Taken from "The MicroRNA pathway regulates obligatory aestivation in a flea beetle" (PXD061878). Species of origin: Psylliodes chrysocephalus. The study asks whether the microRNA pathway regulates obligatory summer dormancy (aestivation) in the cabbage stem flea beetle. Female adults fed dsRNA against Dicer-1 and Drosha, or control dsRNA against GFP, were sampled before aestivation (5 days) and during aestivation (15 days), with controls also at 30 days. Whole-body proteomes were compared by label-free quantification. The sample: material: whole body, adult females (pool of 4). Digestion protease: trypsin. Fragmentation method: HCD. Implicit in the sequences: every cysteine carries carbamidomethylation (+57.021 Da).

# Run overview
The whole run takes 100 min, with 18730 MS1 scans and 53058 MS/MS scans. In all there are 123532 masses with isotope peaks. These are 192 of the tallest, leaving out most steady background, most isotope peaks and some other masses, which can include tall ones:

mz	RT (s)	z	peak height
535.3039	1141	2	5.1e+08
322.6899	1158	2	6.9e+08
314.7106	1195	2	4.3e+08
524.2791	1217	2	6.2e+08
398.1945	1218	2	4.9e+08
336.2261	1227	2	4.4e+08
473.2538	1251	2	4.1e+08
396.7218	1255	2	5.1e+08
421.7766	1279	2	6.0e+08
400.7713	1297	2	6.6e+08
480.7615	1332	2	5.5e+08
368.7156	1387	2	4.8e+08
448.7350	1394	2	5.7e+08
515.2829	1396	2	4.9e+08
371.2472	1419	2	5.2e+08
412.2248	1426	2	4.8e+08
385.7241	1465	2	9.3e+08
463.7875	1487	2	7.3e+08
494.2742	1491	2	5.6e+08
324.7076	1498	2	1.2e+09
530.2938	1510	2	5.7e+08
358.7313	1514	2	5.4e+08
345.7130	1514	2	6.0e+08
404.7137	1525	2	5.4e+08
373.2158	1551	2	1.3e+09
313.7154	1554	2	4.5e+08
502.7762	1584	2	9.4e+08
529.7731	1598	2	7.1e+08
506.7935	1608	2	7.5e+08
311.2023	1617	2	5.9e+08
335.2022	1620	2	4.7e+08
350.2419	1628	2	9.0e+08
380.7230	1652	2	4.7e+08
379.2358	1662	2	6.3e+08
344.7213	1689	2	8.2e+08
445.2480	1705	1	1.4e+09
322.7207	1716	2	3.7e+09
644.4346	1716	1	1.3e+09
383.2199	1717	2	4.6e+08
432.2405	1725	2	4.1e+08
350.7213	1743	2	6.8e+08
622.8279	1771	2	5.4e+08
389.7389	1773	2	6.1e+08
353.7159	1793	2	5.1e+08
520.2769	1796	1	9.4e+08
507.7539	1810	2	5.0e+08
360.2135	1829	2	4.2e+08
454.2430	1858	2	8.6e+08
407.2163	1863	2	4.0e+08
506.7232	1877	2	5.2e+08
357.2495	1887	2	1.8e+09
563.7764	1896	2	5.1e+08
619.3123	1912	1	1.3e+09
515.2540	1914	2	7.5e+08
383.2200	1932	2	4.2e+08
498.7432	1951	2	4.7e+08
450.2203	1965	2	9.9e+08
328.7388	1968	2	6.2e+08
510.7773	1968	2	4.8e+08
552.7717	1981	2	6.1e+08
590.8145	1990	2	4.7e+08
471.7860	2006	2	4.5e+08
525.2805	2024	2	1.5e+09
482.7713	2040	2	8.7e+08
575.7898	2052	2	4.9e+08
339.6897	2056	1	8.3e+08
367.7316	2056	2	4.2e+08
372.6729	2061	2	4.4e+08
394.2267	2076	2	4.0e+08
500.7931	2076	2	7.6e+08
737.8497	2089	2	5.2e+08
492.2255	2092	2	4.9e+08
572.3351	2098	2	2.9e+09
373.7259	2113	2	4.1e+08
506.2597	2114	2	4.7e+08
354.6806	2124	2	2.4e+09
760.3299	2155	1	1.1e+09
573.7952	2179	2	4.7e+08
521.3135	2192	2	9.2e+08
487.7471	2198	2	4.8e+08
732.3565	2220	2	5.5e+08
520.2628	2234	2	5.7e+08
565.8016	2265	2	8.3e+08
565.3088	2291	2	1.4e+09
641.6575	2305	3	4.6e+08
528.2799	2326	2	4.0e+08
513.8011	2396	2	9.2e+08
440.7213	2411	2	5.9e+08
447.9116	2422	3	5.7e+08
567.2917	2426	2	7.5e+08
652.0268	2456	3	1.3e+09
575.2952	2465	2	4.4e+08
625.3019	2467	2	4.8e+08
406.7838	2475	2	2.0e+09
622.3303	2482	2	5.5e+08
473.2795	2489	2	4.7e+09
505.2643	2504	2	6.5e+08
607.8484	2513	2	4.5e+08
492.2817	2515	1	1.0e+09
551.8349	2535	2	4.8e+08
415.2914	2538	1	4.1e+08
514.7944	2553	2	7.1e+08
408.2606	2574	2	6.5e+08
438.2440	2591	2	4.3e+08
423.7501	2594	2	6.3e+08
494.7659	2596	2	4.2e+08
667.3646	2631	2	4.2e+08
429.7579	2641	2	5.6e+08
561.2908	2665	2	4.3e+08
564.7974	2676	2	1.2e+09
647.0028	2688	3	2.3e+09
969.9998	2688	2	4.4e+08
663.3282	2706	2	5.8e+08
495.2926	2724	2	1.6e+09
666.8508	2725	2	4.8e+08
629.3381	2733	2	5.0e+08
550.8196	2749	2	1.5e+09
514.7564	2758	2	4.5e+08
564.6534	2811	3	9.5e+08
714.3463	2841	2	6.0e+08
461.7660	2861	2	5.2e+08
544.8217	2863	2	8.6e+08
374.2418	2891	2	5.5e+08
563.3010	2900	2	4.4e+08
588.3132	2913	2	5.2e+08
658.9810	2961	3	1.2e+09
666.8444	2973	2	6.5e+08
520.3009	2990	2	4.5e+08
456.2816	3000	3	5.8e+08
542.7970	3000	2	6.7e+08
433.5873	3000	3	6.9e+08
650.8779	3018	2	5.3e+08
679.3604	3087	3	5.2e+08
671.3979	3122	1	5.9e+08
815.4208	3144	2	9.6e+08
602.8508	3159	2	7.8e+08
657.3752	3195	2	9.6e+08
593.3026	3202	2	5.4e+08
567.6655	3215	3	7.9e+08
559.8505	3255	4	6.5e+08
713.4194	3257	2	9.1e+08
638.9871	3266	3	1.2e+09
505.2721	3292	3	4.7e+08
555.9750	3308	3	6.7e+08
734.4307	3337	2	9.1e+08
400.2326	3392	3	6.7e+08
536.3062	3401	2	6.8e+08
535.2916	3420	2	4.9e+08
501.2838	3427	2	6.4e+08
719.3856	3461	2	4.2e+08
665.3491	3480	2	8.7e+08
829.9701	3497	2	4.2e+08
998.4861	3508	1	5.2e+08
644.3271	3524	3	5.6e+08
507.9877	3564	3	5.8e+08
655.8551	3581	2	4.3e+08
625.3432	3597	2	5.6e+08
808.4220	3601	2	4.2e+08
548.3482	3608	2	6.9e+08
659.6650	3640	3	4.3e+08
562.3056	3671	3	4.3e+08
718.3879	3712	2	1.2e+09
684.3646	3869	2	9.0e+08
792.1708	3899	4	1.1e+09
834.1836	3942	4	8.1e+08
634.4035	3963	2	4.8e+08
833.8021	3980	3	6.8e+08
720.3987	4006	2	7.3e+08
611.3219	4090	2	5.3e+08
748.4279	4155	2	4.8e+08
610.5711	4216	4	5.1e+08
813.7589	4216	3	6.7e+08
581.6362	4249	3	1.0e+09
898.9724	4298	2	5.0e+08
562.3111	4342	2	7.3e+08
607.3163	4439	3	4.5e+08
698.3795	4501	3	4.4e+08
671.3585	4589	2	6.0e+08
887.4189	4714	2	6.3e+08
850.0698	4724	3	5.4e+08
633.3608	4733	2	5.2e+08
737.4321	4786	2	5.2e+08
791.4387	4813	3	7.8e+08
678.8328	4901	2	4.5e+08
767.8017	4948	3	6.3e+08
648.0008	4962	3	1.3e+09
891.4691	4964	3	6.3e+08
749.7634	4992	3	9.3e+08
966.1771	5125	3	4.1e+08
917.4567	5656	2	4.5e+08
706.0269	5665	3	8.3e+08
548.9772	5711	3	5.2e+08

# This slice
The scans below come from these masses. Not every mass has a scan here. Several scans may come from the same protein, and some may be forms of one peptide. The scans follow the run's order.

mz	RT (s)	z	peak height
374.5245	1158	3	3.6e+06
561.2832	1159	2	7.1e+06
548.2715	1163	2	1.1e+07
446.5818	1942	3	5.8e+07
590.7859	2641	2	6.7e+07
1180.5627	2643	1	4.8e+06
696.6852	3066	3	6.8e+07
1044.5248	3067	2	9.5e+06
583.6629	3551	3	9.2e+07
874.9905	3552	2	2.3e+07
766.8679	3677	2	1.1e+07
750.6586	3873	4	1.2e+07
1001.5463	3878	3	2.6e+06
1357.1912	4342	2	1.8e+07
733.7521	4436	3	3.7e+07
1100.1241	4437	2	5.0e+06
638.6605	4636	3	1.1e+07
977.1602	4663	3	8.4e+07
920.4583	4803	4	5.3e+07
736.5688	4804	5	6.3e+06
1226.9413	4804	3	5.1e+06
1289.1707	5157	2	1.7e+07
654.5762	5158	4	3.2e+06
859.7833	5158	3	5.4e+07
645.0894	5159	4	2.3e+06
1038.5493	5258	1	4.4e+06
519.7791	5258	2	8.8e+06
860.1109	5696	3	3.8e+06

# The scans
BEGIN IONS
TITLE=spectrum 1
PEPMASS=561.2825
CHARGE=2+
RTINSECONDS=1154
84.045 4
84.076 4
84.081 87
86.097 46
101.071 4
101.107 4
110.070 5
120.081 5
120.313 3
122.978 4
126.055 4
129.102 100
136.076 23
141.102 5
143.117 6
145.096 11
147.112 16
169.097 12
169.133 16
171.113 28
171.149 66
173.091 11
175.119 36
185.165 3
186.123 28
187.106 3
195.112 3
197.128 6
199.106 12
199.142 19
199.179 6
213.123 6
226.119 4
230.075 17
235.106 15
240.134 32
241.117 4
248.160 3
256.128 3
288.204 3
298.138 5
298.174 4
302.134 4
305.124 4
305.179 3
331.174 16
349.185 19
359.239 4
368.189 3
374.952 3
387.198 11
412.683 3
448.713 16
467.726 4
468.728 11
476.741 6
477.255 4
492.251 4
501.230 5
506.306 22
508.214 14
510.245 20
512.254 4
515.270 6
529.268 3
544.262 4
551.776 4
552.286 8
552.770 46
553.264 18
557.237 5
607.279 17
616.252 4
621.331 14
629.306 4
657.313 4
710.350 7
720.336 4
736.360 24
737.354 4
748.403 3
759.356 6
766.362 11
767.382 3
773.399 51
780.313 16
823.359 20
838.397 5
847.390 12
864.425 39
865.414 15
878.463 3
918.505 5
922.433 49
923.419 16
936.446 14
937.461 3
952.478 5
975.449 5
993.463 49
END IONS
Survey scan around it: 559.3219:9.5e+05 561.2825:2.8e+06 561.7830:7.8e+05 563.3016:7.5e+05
Fragment assignments:
84.045 E-H2O immonium
84.081 K-NH3 immonium
86.097 L/I immonium
101.071 Q immonium
101.107 a1
120.081 F immonium
175.119 y1
240.134 b2-H2O
241.117 b2-NH3
288.204 y2
359.239 y3
368.189 b3-H2O
501.230 b4
506.306 y4
552.286 precursor-H2O++
552.770 precursor-NH3++
616.252 b5
621.331 y5
736.360 y6
847.390 y7-NH3
864.425 y7
975.449 y8-H2O
993.463 y8
Ranked matches:
1. KEQDDFALR - 99%
Protein: acetyl-CoA C-acyltransferase (PSYICH_LOCUS14316, A0A9P0DD85)

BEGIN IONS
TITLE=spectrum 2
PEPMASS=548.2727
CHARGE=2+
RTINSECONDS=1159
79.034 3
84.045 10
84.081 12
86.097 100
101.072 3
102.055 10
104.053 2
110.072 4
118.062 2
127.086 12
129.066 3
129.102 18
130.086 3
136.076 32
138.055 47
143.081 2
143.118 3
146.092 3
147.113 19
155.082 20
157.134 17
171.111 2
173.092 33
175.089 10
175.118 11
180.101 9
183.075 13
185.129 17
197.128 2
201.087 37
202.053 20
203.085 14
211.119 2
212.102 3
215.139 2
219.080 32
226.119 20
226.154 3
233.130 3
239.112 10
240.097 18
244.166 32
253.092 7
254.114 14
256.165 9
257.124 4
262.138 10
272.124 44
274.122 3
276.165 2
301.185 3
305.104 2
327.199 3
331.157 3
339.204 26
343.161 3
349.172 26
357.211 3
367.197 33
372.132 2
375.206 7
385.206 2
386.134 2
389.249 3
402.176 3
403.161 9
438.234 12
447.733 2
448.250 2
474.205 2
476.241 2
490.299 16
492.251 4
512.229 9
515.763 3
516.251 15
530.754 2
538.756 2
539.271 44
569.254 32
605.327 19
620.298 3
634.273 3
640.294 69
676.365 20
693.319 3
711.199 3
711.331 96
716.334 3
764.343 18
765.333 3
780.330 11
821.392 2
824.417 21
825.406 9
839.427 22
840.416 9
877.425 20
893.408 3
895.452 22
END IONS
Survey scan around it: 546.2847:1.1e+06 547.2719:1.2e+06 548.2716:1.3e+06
Fragment assignments:
84.045 E-H2O immonium
84.081 K-NH3 immonium
86.097 L/I immonium
101.072 internal AG-CO
102.055 a1
129.066 internal AG
129.102 y1-H2O
130.086 y1-NH3
136.076 Y immonium
143.081 internal AA
147.113 y1
157.134 internal AL-CO
173.092 a2
183.075 b2-H2O
185.129 internal AL
201.087 b2
254.114 b3-H2O
256.165 internal AAL
262.138 y2
272.124 b3
331.157 y3-H2O
349.172 y3
357.211 a4
367.197 b4-H2O
385.206 b4
438.234 b5-H2O
569.254 y5
640.294 y6
693.319 y7-H2O
711.331 y7
824.417 y8
895.452 y9
Ranked matches:
1. EAALAAGYSDK - 90%
Protein: acetyl-CoA C-acyltransferase (PSYICH_LOCUS14316, A0A9P0DD85)

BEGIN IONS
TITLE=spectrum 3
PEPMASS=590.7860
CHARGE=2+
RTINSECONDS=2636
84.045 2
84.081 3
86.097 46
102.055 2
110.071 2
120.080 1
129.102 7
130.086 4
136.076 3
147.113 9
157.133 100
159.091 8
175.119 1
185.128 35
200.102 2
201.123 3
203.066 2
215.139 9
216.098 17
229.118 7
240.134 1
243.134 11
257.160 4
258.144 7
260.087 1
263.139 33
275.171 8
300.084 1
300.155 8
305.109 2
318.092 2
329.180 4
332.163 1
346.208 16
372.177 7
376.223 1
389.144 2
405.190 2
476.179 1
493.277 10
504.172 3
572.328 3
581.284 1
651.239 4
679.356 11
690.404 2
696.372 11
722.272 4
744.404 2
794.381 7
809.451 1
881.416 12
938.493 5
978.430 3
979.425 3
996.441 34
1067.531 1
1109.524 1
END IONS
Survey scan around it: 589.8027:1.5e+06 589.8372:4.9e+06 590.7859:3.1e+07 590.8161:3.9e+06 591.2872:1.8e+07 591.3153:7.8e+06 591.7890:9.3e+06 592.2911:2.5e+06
Fragment assignments:
84.045 Q-NH3 immonium
84.081 K-NH3 immonium
86.097 L/I immonium
120.080 F immonium
129.102 y1-H2O
130.086 y1-NH3
147.113 y1
157.133 a2
159.091 W immonium
185.128 b2
200.102 internal AQ
201.123 internal LD-CO
203.066 internal DS
229.118 internal LD
257.160 y2-H2O
258.144 y2-NH3
275.171 y2
300.084 internal DSD-H2O
300.155 b3
318.092 internal DSD
329.180 y3-NH3
346.208 y3
389.144 internal SDW
405.190 internal WFA
493.277 y4
504.172 internal DSDW
679.356 y5
794.381 y6
881.416 y7
978.430 y8-H2O
996.441 y8
1109.524 y9
Ranked matches:
1. ALDSDWFAQK - 99%
Protein: acetyl-CoA C-acyltransferase (PSYICH_LOCUS14316, A0A9P0DD85)
Probably co-isolated: IEEIPAYAFK, 2+, precursor 590.82. Ions: b2 243.134, b3 372.177, y6 696.372, y7 809.451, y8 938.493

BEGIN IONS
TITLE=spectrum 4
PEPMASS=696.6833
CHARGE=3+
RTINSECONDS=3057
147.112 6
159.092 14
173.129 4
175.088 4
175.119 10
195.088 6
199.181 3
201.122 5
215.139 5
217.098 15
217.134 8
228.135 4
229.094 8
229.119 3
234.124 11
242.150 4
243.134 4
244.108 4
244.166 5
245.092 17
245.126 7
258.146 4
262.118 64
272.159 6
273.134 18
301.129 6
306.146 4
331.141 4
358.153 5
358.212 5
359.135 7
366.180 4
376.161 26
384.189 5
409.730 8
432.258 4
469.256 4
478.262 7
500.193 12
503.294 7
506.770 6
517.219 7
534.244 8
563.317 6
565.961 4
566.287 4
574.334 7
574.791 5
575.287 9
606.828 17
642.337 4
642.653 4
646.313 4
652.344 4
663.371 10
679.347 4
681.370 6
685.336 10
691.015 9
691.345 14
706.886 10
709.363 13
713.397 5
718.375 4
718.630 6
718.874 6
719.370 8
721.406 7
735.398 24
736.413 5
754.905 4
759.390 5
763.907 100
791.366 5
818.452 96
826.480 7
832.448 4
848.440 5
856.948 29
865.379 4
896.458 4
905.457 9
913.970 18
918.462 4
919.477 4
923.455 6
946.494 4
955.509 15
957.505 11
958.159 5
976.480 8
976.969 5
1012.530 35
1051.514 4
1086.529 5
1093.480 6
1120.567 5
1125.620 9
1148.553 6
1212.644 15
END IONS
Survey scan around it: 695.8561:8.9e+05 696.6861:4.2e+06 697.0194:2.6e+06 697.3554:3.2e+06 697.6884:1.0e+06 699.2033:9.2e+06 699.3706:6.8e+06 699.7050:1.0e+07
Fragment assignments:
159.092 W immonium
173.129 internal SL-CO
175.119 y1
195.088 internal GH
201.122 internal SL
229.094 internal NN
234.124 a2
244.108 b2-H2O
245.092 b2-NH3
258.146 internal GSL
262.118 b2
273.134 internal NW-CO
301.129 internal NW
358.153 b3-H2O
359.135 b3-NH3
376.161 b3
409.730 y8++
432.258 y4
469.256 y9-H2O++
478.262 y9++
503.294 y5
506.770 y10++
563.317 y11++
574.334 y6
606.828 y12++
663.371 y13++
691.015 precursor-NH3+++
691.345 precursor-NH3+++ iso1
706.886 y14++
721.406 y7
735.398 y15++
754.905 y16-H2O++
763.907 y16++
818.452 y8
848.440 y17-NH3++
856.948 y17++
905.457 y18-NH3++
913.970 y18++
955.509 y9
1012.530 y10
1125.620 y11
1212.644 y12
Ranked matches:
1. FNNWGGSLSIGHPFAATGVR - 99%
Protein: acetyl-CoA C-acyltransferase (PSYICH_LOCUS14316, A0A9P0DD85)

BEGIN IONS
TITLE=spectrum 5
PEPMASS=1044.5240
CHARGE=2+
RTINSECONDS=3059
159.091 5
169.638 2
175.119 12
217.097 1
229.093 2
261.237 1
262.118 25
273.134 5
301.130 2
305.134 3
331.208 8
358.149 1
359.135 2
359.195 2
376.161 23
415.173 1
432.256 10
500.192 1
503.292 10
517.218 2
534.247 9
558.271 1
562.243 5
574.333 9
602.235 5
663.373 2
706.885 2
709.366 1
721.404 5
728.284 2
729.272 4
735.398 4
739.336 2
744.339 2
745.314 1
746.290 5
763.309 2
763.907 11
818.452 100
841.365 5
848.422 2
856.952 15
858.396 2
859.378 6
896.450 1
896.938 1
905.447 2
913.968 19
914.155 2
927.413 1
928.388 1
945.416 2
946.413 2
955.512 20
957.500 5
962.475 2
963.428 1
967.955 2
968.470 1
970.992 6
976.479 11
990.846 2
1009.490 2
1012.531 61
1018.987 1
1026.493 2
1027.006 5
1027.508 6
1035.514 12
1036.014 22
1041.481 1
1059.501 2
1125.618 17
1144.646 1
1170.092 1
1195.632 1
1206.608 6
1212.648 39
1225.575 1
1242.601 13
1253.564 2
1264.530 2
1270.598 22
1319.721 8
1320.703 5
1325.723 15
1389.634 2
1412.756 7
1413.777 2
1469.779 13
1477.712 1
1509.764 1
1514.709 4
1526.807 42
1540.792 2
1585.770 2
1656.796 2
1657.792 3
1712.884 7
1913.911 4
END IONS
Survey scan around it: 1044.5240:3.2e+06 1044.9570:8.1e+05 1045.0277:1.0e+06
The same neutral mass as scan 4, in a different charge state and at about the same time. The peaks in common include that scan's y11, y12, y13++, y14++, y15++, y16++, y17++ and y18++.
Fragment assignments:
159.091 W immonium
175.119 y1
229.093 internal NN
262.118 b2
273.134 internal NW-CO
301.130 internal NW
331.208 y3
358.149 b3-H2O
359.135 b3-NH3
376.161 b3
415.173 internal NNW
432.256 y4
503.292 y5
534.247 a4
562.243 b4
574.333 y6
602.235 b5-NH3
663.373 y13++
706.885 y14++
721.404 y7
735.398 y15++
745.314 b7-H2O
746.290 b7-NH3
763.309 b7
763.907 y16++
818.452 y8
848.422 y17-NH3++
856.952 y17++
858.396 b8-H2O
859.378 b8-NH3
905.447 y18-NH3++
913.968 y18++
945.416 b9-H2O
946.413 b9-NH3
955.512 y9
962.475 y19-NH3++
963.428 b9
970.992 y19++
1012.531 y10
1035.514 precursor-H2O++
1036.014 precursor-NH3++
1059.501 b10-NH3
1125.618 y11
1195.632 y12-NH3
1212.648 y12
1242.601 a12
1253.564 b12-NH3
1270.598 b12
1325.723 y13
1412.756 y14
1469.779 y15
1509.764 y16-NH3
1514.709 b14
1526.807 y16
1585.770 b15
1656.796 b16
1657.792 b16 iso1
1712.884 y17
1913.911 b19
Ranked matches:
1. FNNWGGSLSIGHPFAATGVR - 99%
Protein: acetyl-CoA C-acyltransferase (PSYICH_LOCUS14316, A0A9P0DD85)

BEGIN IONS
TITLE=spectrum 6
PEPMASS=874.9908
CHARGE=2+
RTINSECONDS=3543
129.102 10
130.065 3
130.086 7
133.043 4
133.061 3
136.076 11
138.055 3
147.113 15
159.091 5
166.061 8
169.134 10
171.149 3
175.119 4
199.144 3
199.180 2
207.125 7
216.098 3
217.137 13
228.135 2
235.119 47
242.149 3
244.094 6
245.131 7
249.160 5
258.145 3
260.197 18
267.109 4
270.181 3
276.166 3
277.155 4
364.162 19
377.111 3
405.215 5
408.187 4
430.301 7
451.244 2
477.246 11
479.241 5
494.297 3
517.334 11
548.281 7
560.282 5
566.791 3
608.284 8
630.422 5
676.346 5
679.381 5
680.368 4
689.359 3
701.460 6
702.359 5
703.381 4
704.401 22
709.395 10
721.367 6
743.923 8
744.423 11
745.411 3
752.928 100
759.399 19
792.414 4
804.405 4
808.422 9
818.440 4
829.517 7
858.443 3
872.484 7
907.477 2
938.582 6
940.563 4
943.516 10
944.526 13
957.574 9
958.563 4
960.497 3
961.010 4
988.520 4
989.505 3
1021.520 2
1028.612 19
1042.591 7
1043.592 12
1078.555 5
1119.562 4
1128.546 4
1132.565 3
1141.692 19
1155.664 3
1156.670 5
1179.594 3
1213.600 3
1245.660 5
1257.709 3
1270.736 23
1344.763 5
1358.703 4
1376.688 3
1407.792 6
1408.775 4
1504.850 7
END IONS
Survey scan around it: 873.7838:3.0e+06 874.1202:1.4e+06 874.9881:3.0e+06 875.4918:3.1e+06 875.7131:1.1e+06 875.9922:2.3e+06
Fragment assignments:
129.102 y1-H2O
130.086 y1-NH3
147.113 y1
207.125 internal PH-CO
217.137 a2
235.119 internal PH
245.131 b2
258.145 internal LSG
260.197 y2
267.109 internal HE
364.162 internal PHE
430.301 y4
477.246 internal PHEL
479.241 b4
517.334 y5
548.281 internal PHELA
560.282 b10++
608.284 b5
630.422 y6
676.346 internal PHELAQ
701.460 y7
704.401 y13++
721.367 b6
743.923 y14-H2O++
744.423 y14-NH3++
752.928 y14++
792.414 b7
818.440 y15++
829.517 y8
957.574 y9
1028.612 y10
1119.562 b10
1141.692 y11
1270.736 y12
1358.703 b13-H2O
1376.688 b13
1407.792 y13
1504.850 y14
Ranked matches:
1. LMPHELAQQALSGILK - 99%
Protein: acetyl-CoA C-acyltransferase (PSYICH_LOCUS14316, A0A9P0DD85)

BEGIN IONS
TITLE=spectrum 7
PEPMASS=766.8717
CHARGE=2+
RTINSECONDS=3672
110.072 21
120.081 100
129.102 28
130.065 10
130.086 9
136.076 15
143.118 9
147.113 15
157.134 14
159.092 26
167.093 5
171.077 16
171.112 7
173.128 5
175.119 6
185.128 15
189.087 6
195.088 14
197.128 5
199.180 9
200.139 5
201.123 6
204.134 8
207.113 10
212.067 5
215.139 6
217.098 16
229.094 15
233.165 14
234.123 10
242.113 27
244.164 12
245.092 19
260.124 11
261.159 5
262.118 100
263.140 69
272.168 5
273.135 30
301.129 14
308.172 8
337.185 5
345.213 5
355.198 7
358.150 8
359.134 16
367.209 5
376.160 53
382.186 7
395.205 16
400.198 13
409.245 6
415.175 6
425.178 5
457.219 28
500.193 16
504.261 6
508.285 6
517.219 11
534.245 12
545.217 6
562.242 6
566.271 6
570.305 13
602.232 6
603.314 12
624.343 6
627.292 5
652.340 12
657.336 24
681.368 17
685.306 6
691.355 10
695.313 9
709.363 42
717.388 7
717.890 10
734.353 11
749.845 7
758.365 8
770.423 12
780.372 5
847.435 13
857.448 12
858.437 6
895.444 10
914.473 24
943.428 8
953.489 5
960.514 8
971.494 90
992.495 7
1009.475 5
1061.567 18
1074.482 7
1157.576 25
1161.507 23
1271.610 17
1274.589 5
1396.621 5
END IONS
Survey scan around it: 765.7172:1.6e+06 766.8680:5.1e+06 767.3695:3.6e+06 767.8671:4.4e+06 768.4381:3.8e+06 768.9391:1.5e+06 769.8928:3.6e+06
Compared with scan 4, this peptide measures about 555.30 Da lighter. The peaks in common include scan 4's b2 and b3. Moved by the same mass: scan 4's y12 to 657.336 (y6 here).
Fragment assignments:
110.072 H immonium
120.081 F immonium
143.118 internal IG-CO
159.092 W immonium
167.093 internal GH-CO
171.112 internal IG
173.128 internal SL-CO
195.088 internal GH
201.123 internal SL
229.094 internal NN
234.123 a2
245.092 b2-NH3
262.118 b2
263.140 y2
273.135 internal NW-CO
301.129 internal NW
308.172 internal IGH
358.150 b3-H2O
359.134 b3-NH3
376.160 b3
382.186 y3-H2O
395.205 internal SIGH
400.198 y3
415.175 internal NNW
457.219 y4
534.245 a4
545.217 b4-NH3
562.242 b4
570.305 y5
602.232 b5-NH3
627.292 b12-NH3++
657.336 y6
758.365 precursor-NH3++
770.423 y7
857.448 y8
914.473 y9
953.489 y10-H2O
971.494 y10
1157.576 y11
1271.610 y12
Ranked matches:
1. FNNWGGSLSIGHPF - 99%
Protein: acetyl-CoA C-acyltransferase (PSYICH_LOCUS14316, A0A9P0DD85)

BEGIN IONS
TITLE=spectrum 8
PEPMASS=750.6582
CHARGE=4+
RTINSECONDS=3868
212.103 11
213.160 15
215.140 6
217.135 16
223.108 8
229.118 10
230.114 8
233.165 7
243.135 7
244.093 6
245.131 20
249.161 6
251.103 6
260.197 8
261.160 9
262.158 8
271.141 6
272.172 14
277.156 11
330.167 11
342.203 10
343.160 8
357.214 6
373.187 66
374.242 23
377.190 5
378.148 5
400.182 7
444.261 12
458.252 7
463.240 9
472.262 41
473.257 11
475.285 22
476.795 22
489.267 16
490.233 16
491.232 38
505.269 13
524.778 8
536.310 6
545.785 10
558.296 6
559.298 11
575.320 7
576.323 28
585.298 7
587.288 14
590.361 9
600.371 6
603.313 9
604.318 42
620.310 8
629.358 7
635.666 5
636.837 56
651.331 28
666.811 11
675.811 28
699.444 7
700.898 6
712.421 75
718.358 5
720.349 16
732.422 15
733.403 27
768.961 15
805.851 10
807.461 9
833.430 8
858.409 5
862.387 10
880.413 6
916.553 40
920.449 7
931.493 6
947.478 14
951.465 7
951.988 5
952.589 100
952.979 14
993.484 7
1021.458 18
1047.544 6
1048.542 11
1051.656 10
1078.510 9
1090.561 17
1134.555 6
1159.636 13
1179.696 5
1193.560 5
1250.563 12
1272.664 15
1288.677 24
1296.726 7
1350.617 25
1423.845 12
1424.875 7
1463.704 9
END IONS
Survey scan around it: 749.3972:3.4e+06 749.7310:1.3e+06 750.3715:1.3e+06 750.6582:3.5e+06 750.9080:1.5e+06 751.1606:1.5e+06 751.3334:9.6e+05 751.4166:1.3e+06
Fragment assignments:
271.141 b3
330.167 internal LTD
357.214 y3-H2O
373.187 internal PFQ
400.182 b4
475.285 y13+++
476.795 y9++
590.361 y11++
600.371 y5
666.811 b13-H2O++
675.811 b13++
699.444 y6
712.421 y13++
768.961 y14++
858.409 b9
952.589 y9
1021.458 b10
1051.656 y10
1134.555 b11
1179.696 y11
1350.617 b13
1423.845 y13
1463.704 b14
Ranked matches:
1. AAQEASDKGYLTDIIPFQVPGVVKPVEK - 90%
Protein: acetyl-CoA C-acyltransferase (PSYICH_LOCUS14316, A0A9P0DD85)
Probably co-isolated: IVENEPALVEFLK, 2+, precursor 750.92. Ions: b2 213.160, y2 260.197, b3 342.203, y4 536.310, y8 916.553, y10 1159.636, y11 1288.677

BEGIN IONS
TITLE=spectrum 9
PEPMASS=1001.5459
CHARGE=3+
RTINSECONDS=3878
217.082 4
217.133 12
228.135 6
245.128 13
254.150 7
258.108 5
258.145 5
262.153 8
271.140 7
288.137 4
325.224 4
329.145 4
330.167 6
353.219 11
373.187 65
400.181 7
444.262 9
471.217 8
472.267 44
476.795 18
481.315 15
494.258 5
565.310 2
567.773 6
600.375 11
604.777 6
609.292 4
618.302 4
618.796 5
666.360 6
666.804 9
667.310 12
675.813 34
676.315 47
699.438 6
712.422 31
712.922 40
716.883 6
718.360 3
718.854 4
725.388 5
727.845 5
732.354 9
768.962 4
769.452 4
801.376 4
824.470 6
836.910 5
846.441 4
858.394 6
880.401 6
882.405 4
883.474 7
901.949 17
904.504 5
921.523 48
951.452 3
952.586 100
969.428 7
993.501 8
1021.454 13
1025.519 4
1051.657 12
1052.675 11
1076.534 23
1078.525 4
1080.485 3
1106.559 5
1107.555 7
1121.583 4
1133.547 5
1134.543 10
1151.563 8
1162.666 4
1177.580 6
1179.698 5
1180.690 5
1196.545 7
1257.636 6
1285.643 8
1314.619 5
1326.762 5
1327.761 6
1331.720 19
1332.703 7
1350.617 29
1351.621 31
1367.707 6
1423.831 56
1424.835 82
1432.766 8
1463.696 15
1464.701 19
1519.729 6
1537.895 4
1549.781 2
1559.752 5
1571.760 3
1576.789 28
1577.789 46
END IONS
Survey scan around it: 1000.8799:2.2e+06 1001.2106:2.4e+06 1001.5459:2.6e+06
Fragment assignments:
254.150 internal VPG
258.145 y2-H2O
271.140 b3
325.224 internal VKP
329.145 internal AQE
330.167 internal LTD
353.219 internal VPGV
373.187 internal PFQ
400.181 b4
471.217 b5
476.795 y9++
481.315 internal PGVVK
567.773 b11++
600.375 y5
609.292 b12-H2O++
618.302 b12++
666.804 b13-H2O++
667.310 b13-NH3++
675.813 b13++
676.315 b13++ iso1
699.438 y6
712.422 y13++
712.922 y13++ iso1
732.354 b14++
768.962 y14++
801.376 b8
858.394 b9
901.949 b17-H2O++
952.586 y9
1021.454 b10
1051.657 y10
1134.543 b11
1162.666 y11-NH3
1179.698 y11
1326.762 y12
1327.761 y12 iso1
1350.617 b13
1351.621 b13 iso1
1423.831 y13
1424.835 y13 iso1
1463.696 b14
1464.701 b14 iso1
1559.752 b15-NH3
1576.789 b15
1577.789 b15 iso1
Ranked matches:
1. AAQEASDKGYLTDIIPFQVPGVVKPVEK via the M+3 peak - 98%
Protein: acetyl-CoA C-acyltransferase (PSYICH_LOCUS14316, A0A9P0DD85)

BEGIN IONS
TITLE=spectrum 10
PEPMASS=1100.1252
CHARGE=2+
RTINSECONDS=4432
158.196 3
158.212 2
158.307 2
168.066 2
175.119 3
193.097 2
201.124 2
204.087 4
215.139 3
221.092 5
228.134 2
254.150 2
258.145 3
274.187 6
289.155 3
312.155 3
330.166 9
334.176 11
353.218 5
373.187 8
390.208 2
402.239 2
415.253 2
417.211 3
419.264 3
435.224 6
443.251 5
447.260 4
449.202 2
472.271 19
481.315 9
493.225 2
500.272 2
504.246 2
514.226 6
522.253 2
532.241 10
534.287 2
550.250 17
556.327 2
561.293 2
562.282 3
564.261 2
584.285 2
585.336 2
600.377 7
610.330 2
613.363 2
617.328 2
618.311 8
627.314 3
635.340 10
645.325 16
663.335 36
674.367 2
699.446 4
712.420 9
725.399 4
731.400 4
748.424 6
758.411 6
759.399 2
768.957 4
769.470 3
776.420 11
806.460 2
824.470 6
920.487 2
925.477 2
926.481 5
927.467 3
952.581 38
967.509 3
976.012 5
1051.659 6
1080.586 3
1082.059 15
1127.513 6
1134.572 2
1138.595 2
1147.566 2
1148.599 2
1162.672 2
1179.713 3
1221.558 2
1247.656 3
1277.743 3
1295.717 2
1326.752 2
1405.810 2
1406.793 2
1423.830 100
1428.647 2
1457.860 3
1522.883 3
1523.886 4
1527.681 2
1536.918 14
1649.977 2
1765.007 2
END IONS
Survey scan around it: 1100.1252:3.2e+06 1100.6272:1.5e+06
Relative to scan 8, the neutral mass is about 800.37 Da lighter. Shared peaks include scan 8's y5, y6, y9, y10, y11, y13, y13++ and y14++. Moved by the same mass: scan 8's b10 to 221.092 (b2 here), b13 to 550.250 (b5 here), b14 to 663.335 (b6 here).
Fragment assignments:
193.097 a2
215.139 internal LT
221.092 b2
228.134 internal QV
254.150 internal VPG
258.145 y2-H2O
312.155 internal LTD-H2O
330.166 internal LTD
334.176 b3
353.218 internal VPGV
373.187 internal PFQ
417.211 b4-H2O
435.224 b4
443.251 internal LTDI
472.271 y4
481.315 internal PGVVK
522.253 a5
532.241 b5-H2O
550.250 b5
600.377 y5
635.340 a6
645.325 b6-H2O
663.335 b6
699.446 y6
712.420 y13++
748.424 a7
758.411 b7-H2O
768.957 y14++
776.420 b7
952.581 y9
1051.659 y10
1148.599 b10
1162.672 y11-NH3
1179.713 y11
1247.656 b11
1405.810 y13-H2O
1406.793 y13-NH3
1423.830 y13
1536.918 y14
1649.977 y15
1765.007 y16
Ranked matches:
1. GYLTDIIPFQVPGVVKPVEK - 99%
Protein: acetyl-CoA C-acyltransferase (PSYICH_LOCUS14316, A0A9P0DD85)

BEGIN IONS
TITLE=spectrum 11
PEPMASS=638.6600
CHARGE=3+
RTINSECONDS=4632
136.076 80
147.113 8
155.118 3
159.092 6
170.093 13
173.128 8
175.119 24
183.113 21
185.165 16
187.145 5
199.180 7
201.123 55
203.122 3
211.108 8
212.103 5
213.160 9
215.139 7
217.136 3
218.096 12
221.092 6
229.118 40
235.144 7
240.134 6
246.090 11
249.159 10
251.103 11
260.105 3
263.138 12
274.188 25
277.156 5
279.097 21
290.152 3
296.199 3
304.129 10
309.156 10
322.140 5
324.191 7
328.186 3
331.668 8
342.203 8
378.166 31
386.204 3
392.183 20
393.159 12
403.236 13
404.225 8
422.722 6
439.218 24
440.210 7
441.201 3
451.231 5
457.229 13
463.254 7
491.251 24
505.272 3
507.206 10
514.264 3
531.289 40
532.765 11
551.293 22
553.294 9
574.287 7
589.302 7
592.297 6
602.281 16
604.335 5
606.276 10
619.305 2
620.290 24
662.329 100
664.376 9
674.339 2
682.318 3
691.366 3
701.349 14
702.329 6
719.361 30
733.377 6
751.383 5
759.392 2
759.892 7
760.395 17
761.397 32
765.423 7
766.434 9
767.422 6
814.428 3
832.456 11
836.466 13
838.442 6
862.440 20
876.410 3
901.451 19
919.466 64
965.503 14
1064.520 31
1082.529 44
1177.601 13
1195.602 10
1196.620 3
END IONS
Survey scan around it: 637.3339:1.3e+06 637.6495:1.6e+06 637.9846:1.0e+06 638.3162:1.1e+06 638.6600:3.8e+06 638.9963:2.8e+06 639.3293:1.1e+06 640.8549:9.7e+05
Fragment assignments:
136.076 Y immonium
175.119 y1
185.165 internal VI-CO
201.123 a2
211.108 b2-H2O
213.160 internal VI
221.092 internal YG
229.118 b2
235.144 internal YV-CO
249.159 internal IY-CO
251.103 internal DY-CO
260.105 internal MQ
263.138 internal YV
274.188 y2
277.156 internal IY
279.097 internal DY
304.129 internal YGT-H2O
322.140 internal YGT
324.191 b3-H2O
328.186 internal VID
331.668 y5++
342.203 b3
378.166 internal DYV
386.204 y3-NH3
392.183 internal IDY
422.722 y7-H2O++
439.218 b4-H2O
451.231 y8-H2O++
457.229 b4
491.251 internal VIDY
514.264 y4-NH3
531.289 y4
532.765 y9-H2O++
589.302 y10-H2O++
592.297 a5
602.281 b5-H2O
620.290 b5
662.329 y5
691.366 a6
701.349 b6-H2O
719.361 b6
761.397 y6
814.428 b7-H2O
862.440 y7
901.451 y8-H2O
919.466 y8
1064.520 y9-H2O
1082.529 y9
1177.601 y10-H2O
Ranked matches:
1. EVIDYVIYGTVMQEVR - 99%
Protein: acetyl-CoA C-acyltransferase (PSYICH_LOCUS14316, A0A9P0DD85)
Probably co-isolated: NMFPPNMIEATIFQTR, 3+, precursor 637.31. Ions: b2 246.090, b3 393.159, y3 404.225, y4 551.293, y5 664.376, y6 765.423, y7 836.466, y8 965.503

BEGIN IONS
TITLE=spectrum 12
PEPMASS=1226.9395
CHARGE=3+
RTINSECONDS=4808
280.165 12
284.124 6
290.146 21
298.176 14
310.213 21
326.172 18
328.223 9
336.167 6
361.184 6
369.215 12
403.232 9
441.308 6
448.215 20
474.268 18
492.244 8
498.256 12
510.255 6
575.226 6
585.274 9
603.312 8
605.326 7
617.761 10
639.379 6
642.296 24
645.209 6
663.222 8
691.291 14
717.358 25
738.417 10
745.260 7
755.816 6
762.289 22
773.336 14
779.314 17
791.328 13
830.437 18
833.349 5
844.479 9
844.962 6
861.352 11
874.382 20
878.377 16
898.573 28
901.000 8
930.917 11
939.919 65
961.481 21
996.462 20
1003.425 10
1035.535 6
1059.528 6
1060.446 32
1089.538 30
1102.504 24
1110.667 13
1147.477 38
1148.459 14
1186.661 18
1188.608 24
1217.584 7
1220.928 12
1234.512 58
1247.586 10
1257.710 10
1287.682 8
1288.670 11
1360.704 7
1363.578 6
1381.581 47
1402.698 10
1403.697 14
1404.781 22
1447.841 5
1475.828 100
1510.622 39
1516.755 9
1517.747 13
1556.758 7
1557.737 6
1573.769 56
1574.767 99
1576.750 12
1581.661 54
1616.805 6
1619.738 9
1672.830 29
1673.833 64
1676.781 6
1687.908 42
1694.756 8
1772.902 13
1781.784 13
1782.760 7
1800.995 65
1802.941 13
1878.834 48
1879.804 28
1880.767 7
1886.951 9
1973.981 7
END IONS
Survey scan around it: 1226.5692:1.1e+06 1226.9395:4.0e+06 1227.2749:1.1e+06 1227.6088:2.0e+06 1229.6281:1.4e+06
Fragment assignments:
280.165 internal LPS-H2O
284.124 internal APD
290.146 y2
298.176 internal LPS
310.213 b3-H2O
326.172 internal PDL
328.223 b3
361.184 y3
369.215 internal PSIA
441.308 b4
448.215 y4
498.256 internal PSIAE
510.255 internal PDLPS
585.274 y5
617.761 y12++
642.296 y6
691.291 y13++
738.417 b13++
755.816 y14++
773.336 y7
791.328 y15++
874.382 y8
898.573 b8
901.000 b16++
930.917 y18-H2O++
939.919 y18++
996.462 y19++
1003.425 y9
1060.446 y10
1102.504 y21++
1147.477 y11
1234.512 y12
1257.710 b11
1363.578 y13-H2O
1381.581 y13
1404.781 b12
1447.841 a13
1475.828 b13
1510.622 y14
1581.661 y15
1687.908 b15
1694.756 y16
1781.784 y17
1800.995 b16
1878.834 y18
Ranked matches:
1. LTLLSTIRPDFFAPDLPSIAEFSSGETMGHSADR - 99%
Protein: acetyl-CoA C-acyltransferase (PSYICH_LOCUS14316, A0A9P0DD85)

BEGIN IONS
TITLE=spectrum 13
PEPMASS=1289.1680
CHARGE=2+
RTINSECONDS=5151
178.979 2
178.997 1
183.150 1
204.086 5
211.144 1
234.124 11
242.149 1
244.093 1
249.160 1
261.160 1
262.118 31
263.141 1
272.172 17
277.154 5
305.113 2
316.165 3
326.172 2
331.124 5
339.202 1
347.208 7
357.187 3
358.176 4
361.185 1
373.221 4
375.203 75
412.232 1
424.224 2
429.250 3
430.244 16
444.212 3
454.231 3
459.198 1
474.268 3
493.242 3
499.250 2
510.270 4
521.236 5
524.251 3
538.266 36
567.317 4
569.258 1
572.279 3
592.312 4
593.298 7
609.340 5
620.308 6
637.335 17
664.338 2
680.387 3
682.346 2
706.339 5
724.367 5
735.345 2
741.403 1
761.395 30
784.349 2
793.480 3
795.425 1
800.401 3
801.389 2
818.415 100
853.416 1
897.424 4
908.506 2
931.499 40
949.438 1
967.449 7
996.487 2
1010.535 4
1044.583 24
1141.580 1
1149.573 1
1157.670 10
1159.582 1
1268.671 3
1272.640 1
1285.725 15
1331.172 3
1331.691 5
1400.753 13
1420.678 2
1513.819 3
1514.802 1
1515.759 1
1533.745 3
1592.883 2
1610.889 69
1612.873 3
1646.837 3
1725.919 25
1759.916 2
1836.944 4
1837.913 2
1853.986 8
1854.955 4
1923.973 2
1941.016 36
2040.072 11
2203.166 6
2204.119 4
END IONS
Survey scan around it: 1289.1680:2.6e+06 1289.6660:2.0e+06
Fragment assignments:
183.150 internal PI-CO
211.144 internal PI
234.124 a2
242.149 internal QL
244.093 internal QD
249.160 internal LY-CO
261.160 internal FL
262.118 b2
263.141 internal YV
272.172 y2
277.154 internal LY
326.172 internal DPI
331.124 internal SQD
339.202 internal LGPA
347.208 a3
357.187 b3-H2O
358.176 b3-NH3
373.221 y3
375.203 b3
412.232 y4-H2O
424.224 internal FLY
430.244 y4
454.231 internal QDPI
510.270 a4
521.236 b4-NH3
538.266 b4
567.317 internal PIDQL
593.298 y5
609.340 a5
620.308 b5-NH3
637.335 b5
664.338 y6
724.367 b6
761.395 y7
800.401 y8-H2O
801.389 y8-NH3
818.415 y8
931.499 y9
949.438 b8-H2O
967.449 b8
1044.583 y10
1157.670 y11
1159.582 b10-H2O
1285.725 y12
1400.753 y13
1420.678 b12
1513.819 y14
1515.759 b13-H2O
1533.745 b13
1592.883 y15-H2O
1610.889 y15
1646.837 b14
1725.919 y16
1759.916 b15
1836.944 y17-NH3
1853.986 y17
1923.973 y18-NH3
1941.016 y18
2040.072 y19
Ranked matches:
1. NFLYVSQDPIDQLLLGPAYGTPR - 99%
Protein: acetyl-CoA C-acyltransferase (PSYICH_LOCUS14316, A0A9P0DD85)

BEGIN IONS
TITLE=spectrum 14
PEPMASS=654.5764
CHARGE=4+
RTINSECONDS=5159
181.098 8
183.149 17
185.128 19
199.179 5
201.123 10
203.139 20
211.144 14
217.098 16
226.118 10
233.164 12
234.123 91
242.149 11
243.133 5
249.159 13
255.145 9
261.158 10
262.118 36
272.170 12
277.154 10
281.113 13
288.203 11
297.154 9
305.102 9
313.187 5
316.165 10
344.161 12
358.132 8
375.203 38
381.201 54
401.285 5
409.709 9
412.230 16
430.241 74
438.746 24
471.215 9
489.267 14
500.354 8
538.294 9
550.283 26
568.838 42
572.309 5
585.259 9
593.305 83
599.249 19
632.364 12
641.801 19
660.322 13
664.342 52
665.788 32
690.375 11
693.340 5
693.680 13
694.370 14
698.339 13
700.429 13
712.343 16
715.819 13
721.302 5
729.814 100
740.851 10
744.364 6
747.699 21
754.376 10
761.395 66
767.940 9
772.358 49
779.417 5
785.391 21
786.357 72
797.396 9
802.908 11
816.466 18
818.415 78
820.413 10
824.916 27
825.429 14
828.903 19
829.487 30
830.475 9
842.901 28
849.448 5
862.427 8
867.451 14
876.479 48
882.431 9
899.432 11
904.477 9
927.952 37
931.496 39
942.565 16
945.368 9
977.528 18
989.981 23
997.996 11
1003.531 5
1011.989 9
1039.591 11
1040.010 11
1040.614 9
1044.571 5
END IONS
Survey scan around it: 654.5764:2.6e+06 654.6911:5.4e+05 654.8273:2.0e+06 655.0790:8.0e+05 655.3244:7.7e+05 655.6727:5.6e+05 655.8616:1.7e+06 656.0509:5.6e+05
Compared with scan 13, the neutral mass is about 37.96 Da heavier. Shared peaks include scan 13's y2, y4, y5, y6, y7, y8, y9 and y10.
Fragment assignments:
226.118 internal GPA
234.123 a2
255.145 y2-NH3
262.118 b2
272.170 y2
297.154 y5++
375.203 b3
381.201 y7++
409.709 y8++
412.230 y4-H2O
430.241 y4
593.305 y5
664.342 y6
744.364 y7-NH3
761.395 y7
818.415 y8
824.916 y15++
882.431 y16++
931.496 y9
989.981 y18++
1044.571 y10
Ranked matches:
1. NFLYVSQDPIDQLLLGPAYGTPR, carrying a calcium ion in place of two protons (+37.947 Da) at an undetermined site - 90%
Protein: acetyl-CoA C-acyltransferase (PSYICH_LOCUS14316, A0A9P0DD85)

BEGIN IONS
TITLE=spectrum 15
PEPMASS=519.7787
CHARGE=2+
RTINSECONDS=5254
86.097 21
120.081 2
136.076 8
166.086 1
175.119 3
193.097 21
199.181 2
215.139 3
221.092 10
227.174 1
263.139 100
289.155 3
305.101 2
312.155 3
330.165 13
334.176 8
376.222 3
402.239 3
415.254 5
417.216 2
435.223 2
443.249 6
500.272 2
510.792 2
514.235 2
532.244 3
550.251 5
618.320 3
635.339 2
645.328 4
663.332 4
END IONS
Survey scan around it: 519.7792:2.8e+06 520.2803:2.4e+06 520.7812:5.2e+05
Against scan 10, this peptide measures about 1160.69 Da lighter. Recurring here: scan 10's b2, b3, b4, b5 and b6. Moved by the same mass: scan 10's y13 to 263.139 (y2 here), y14 to 376.222 (y3 here).
Fragment assignments:
86.097 L/I immonium
120.081 F immonium
136.076 Y immonium
166.086 y1
193.097 a2
199.181 internal II-CO
215.139 internal LT
221.092 b2
227.174 internal II
263.139 y2
312.155 internal LTD-H2O
330.165 internal LTD
334.176 b3
376.222 y3
417.216 b4-H2O
435.223 b4
443.249 internal LTDI
532.244 b5-H2O
550.251 b5
635.339 a6
645.328 b6-H2O
663.332 b6
Ranked matches:
1. GYLTDIIPF - 99%
Protein: acetyl-CoA C-acyltransferase (PSYICH_LOCUS14316, A0A9P0DD85)

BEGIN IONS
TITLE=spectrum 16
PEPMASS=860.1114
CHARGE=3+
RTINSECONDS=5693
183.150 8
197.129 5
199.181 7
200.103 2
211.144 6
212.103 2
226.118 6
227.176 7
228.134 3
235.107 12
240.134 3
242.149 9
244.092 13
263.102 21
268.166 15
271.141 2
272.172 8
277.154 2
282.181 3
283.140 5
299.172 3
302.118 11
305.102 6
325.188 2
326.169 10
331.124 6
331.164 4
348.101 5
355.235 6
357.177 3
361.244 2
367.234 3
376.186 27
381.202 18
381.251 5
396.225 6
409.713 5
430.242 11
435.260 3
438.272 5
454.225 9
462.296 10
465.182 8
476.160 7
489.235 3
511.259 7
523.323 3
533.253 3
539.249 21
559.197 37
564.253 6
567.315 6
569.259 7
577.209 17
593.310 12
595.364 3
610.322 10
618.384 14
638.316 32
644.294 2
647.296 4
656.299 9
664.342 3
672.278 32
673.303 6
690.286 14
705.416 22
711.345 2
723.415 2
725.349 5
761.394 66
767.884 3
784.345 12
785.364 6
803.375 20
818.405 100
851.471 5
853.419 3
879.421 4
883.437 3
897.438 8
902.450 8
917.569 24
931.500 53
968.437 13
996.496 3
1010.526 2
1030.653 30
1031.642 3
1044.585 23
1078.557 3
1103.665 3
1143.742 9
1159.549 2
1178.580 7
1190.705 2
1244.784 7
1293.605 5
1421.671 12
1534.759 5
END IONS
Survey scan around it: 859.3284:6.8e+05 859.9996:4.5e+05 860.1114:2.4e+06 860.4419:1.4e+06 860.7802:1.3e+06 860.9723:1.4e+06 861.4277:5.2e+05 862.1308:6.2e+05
Compared with scan 13, this peptide measures about 0.99 Da heavier. The peaks in common include that scan's y2, y4, y5, y6, y7, y8, y9 and y10. Moved by the same mass: scan 13's b2 to 263.102, b3 to 376.186, b4 to 539.249, b5 to 638.316, b6 to 725.349.
Fragment assignments:
183.150 internal PI-CO
199.181 internal LL-CO
211.144 internal PI
226.118 internal GPA
227.176 internal LL
235.107 a2
242.149 internal QL
244.092 internal QD
263.102 b2
268.166 internal LGP
272.172 y2
277.154 internal LY
326.169 internal DPI
331.124 internal SQD
355.235 internal QLL
357.177 internal IDQ
376.186 b3
381.202 y7++
381.251 internal LLGP
409.713 y8++
430.242 y4
511.259 a4
539.249 b4
567.315 internal PIDQL
593.310 y5
610.322 a5
638.316 b5
664.342 y6
725.349 b6
761.394 y7
818.405 y8
853.419 b7
931.500 y9
968.437 b8
1044.585 y10
1178.580 b10
1293.605 b11
1421.671 b12
1534.759 b13
Ranked matches:
1. N(deam)FLYVSQDPIDQLLLGPAYGTPR - 98%
Protein: acetyl-CoA C-acyltransferase (PSYICH_LOCUS14316, A0A9P0DD85)

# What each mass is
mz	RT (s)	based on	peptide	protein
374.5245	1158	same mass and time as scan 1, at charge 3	KEQDDFALR	acetyl-CoA C-acyltransferase (A0A9P0DD85)
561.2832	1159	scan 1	KEQDDFALR	acetyl-CoA C-acyltransferase (A0A9P0DD85)
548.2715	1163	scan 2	EAALAAGYSDK	acetyl-CoA C-acyltransferase (A0A9P0DD85)
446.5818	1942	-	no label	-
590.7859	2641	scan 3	ALDSDWFAQK	acetyl-CoA C-acyltransferase (A0A9P0DD85)
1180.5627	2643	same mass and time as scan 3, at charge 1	ALDSDWFAQK	acetyl-CoA C-acyltransferase (A0A9P0DD85)
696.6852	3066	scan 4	FNNWGGSLSIGHPFAATGVR	acetyl-CoA C-acyltransferase (A0A9P0DD85)
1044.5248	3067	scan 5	FNNWGGSLSIGHPFAATGVR	acetyl-CoA C-acyltransferase (A0A9P0DD85)
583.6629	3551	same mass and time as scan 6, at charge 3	LMPHELAQQALSGILK	acetyl-CoA C-acyltransferase (A0A9P0DD85)
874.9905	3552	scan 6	LMPHELAQQALSGILK	acetyl-CoA C-acyltransferase (A0A9P0DD85)
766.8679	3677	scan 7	FNNWGGSLSIGHPF	acetyl-CoA C-acyltransferase (A0A9P0DD85)
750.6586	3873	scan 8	AAQEASDKGYLTDIIPFQVPGVVKPVEK	acetyl-CoA C-acyltransferase (A0A9P0DD85)
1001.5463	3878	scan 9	AAQEASDKGYLTDIIPFQVPGVVKPVEK via the M+3 peak	acetyl-CoA C-acyltransferase (A0A9P0DD85)
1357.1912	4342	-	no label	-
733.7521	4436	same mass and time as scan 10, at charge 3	GYLTDIIPFQVPGVVKPVEK	acetyl-CoA C-acyltransferase (A0A9P0DD85)
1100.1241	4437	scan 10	GYLTDIIPFQVPGVVKPVEK	acetyl-CoA C-acyltransferase (A0A9P0DD85)
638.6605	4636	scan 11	EVIDYVIYGTVMQEVR	acetyl-CoA C-acyltransferase (A0A9P0DD85)
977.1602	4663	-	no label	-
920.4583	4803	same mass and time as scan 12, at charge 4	LTLLSTIRPDFFAPDLPSIAEFSSGETMGHSADR	acetyl-CoA C-acyltransferase (A0A9P0DD85)
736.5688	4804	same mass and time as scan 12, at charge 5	LTLLSTIRPDFFAPDLPSIAEFSSGETMGHSADR	acetyl-CoA C-acyltransferase (A0A9P0DD85)
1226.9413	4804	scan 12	LTLLSTIRPDFFAPDLPSIAEFSSGETMGHSADR	acetyl-CoA C-acyltransferase (A0A9P0DD85)
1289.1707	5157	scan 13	NFLYVSQDPIDQLLLGPAYGTPR	acetyl-CoA C-acyltransferase (A0A9P0DD85)
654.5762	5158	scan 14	NFLYVSQDPIDQLLLGPAYGTPR + a calcium ion in place of two protons (+37.947 Da) (site open)	acetyl-CoA C-acyltransferase (A0A9P0DD85)
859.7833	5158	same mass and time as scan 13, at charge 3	NFLYVSQDPIDQLLLGPAYGTPR	acetyl-CoA C-acyltransferase (A0A9P0DD85)
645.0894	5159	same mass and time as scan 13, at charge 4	NFLYVSQDPIDQLLLGPAYGTPR	acetyl-CoA C-acyltransferase (A0A9P0DD85)
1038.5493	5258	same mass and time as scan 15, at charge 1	GYLTDIIPF	acetyl-CoA C-acyltransferase (A0A9P0DD85)
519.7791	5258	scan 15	GYLTDIIPF	acetyl-CoA C-acyltransferase (A0A9P0DD85)
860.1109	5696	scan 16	N(deam)FLYVSQDPIDQLLLGPAYGTPR	acetyl-CoA C-acyltransferase (A0A9P0DD85)

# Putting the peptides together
- Scans 1, 2, 3, 4, 5, 6, 7, 8, 9, 10, 11, 12, 13, 14, 15 and 16: 12 peptides of acetyl-CoA C-acyltransferase (PSYICH_LOCUS14316, A0A9P0DD85). These scans cover residues 69-84, 91-106, 113-123, 191-224, 234-242, 246-273, 335-357, 388-397 and 413-432 of its 474 residues.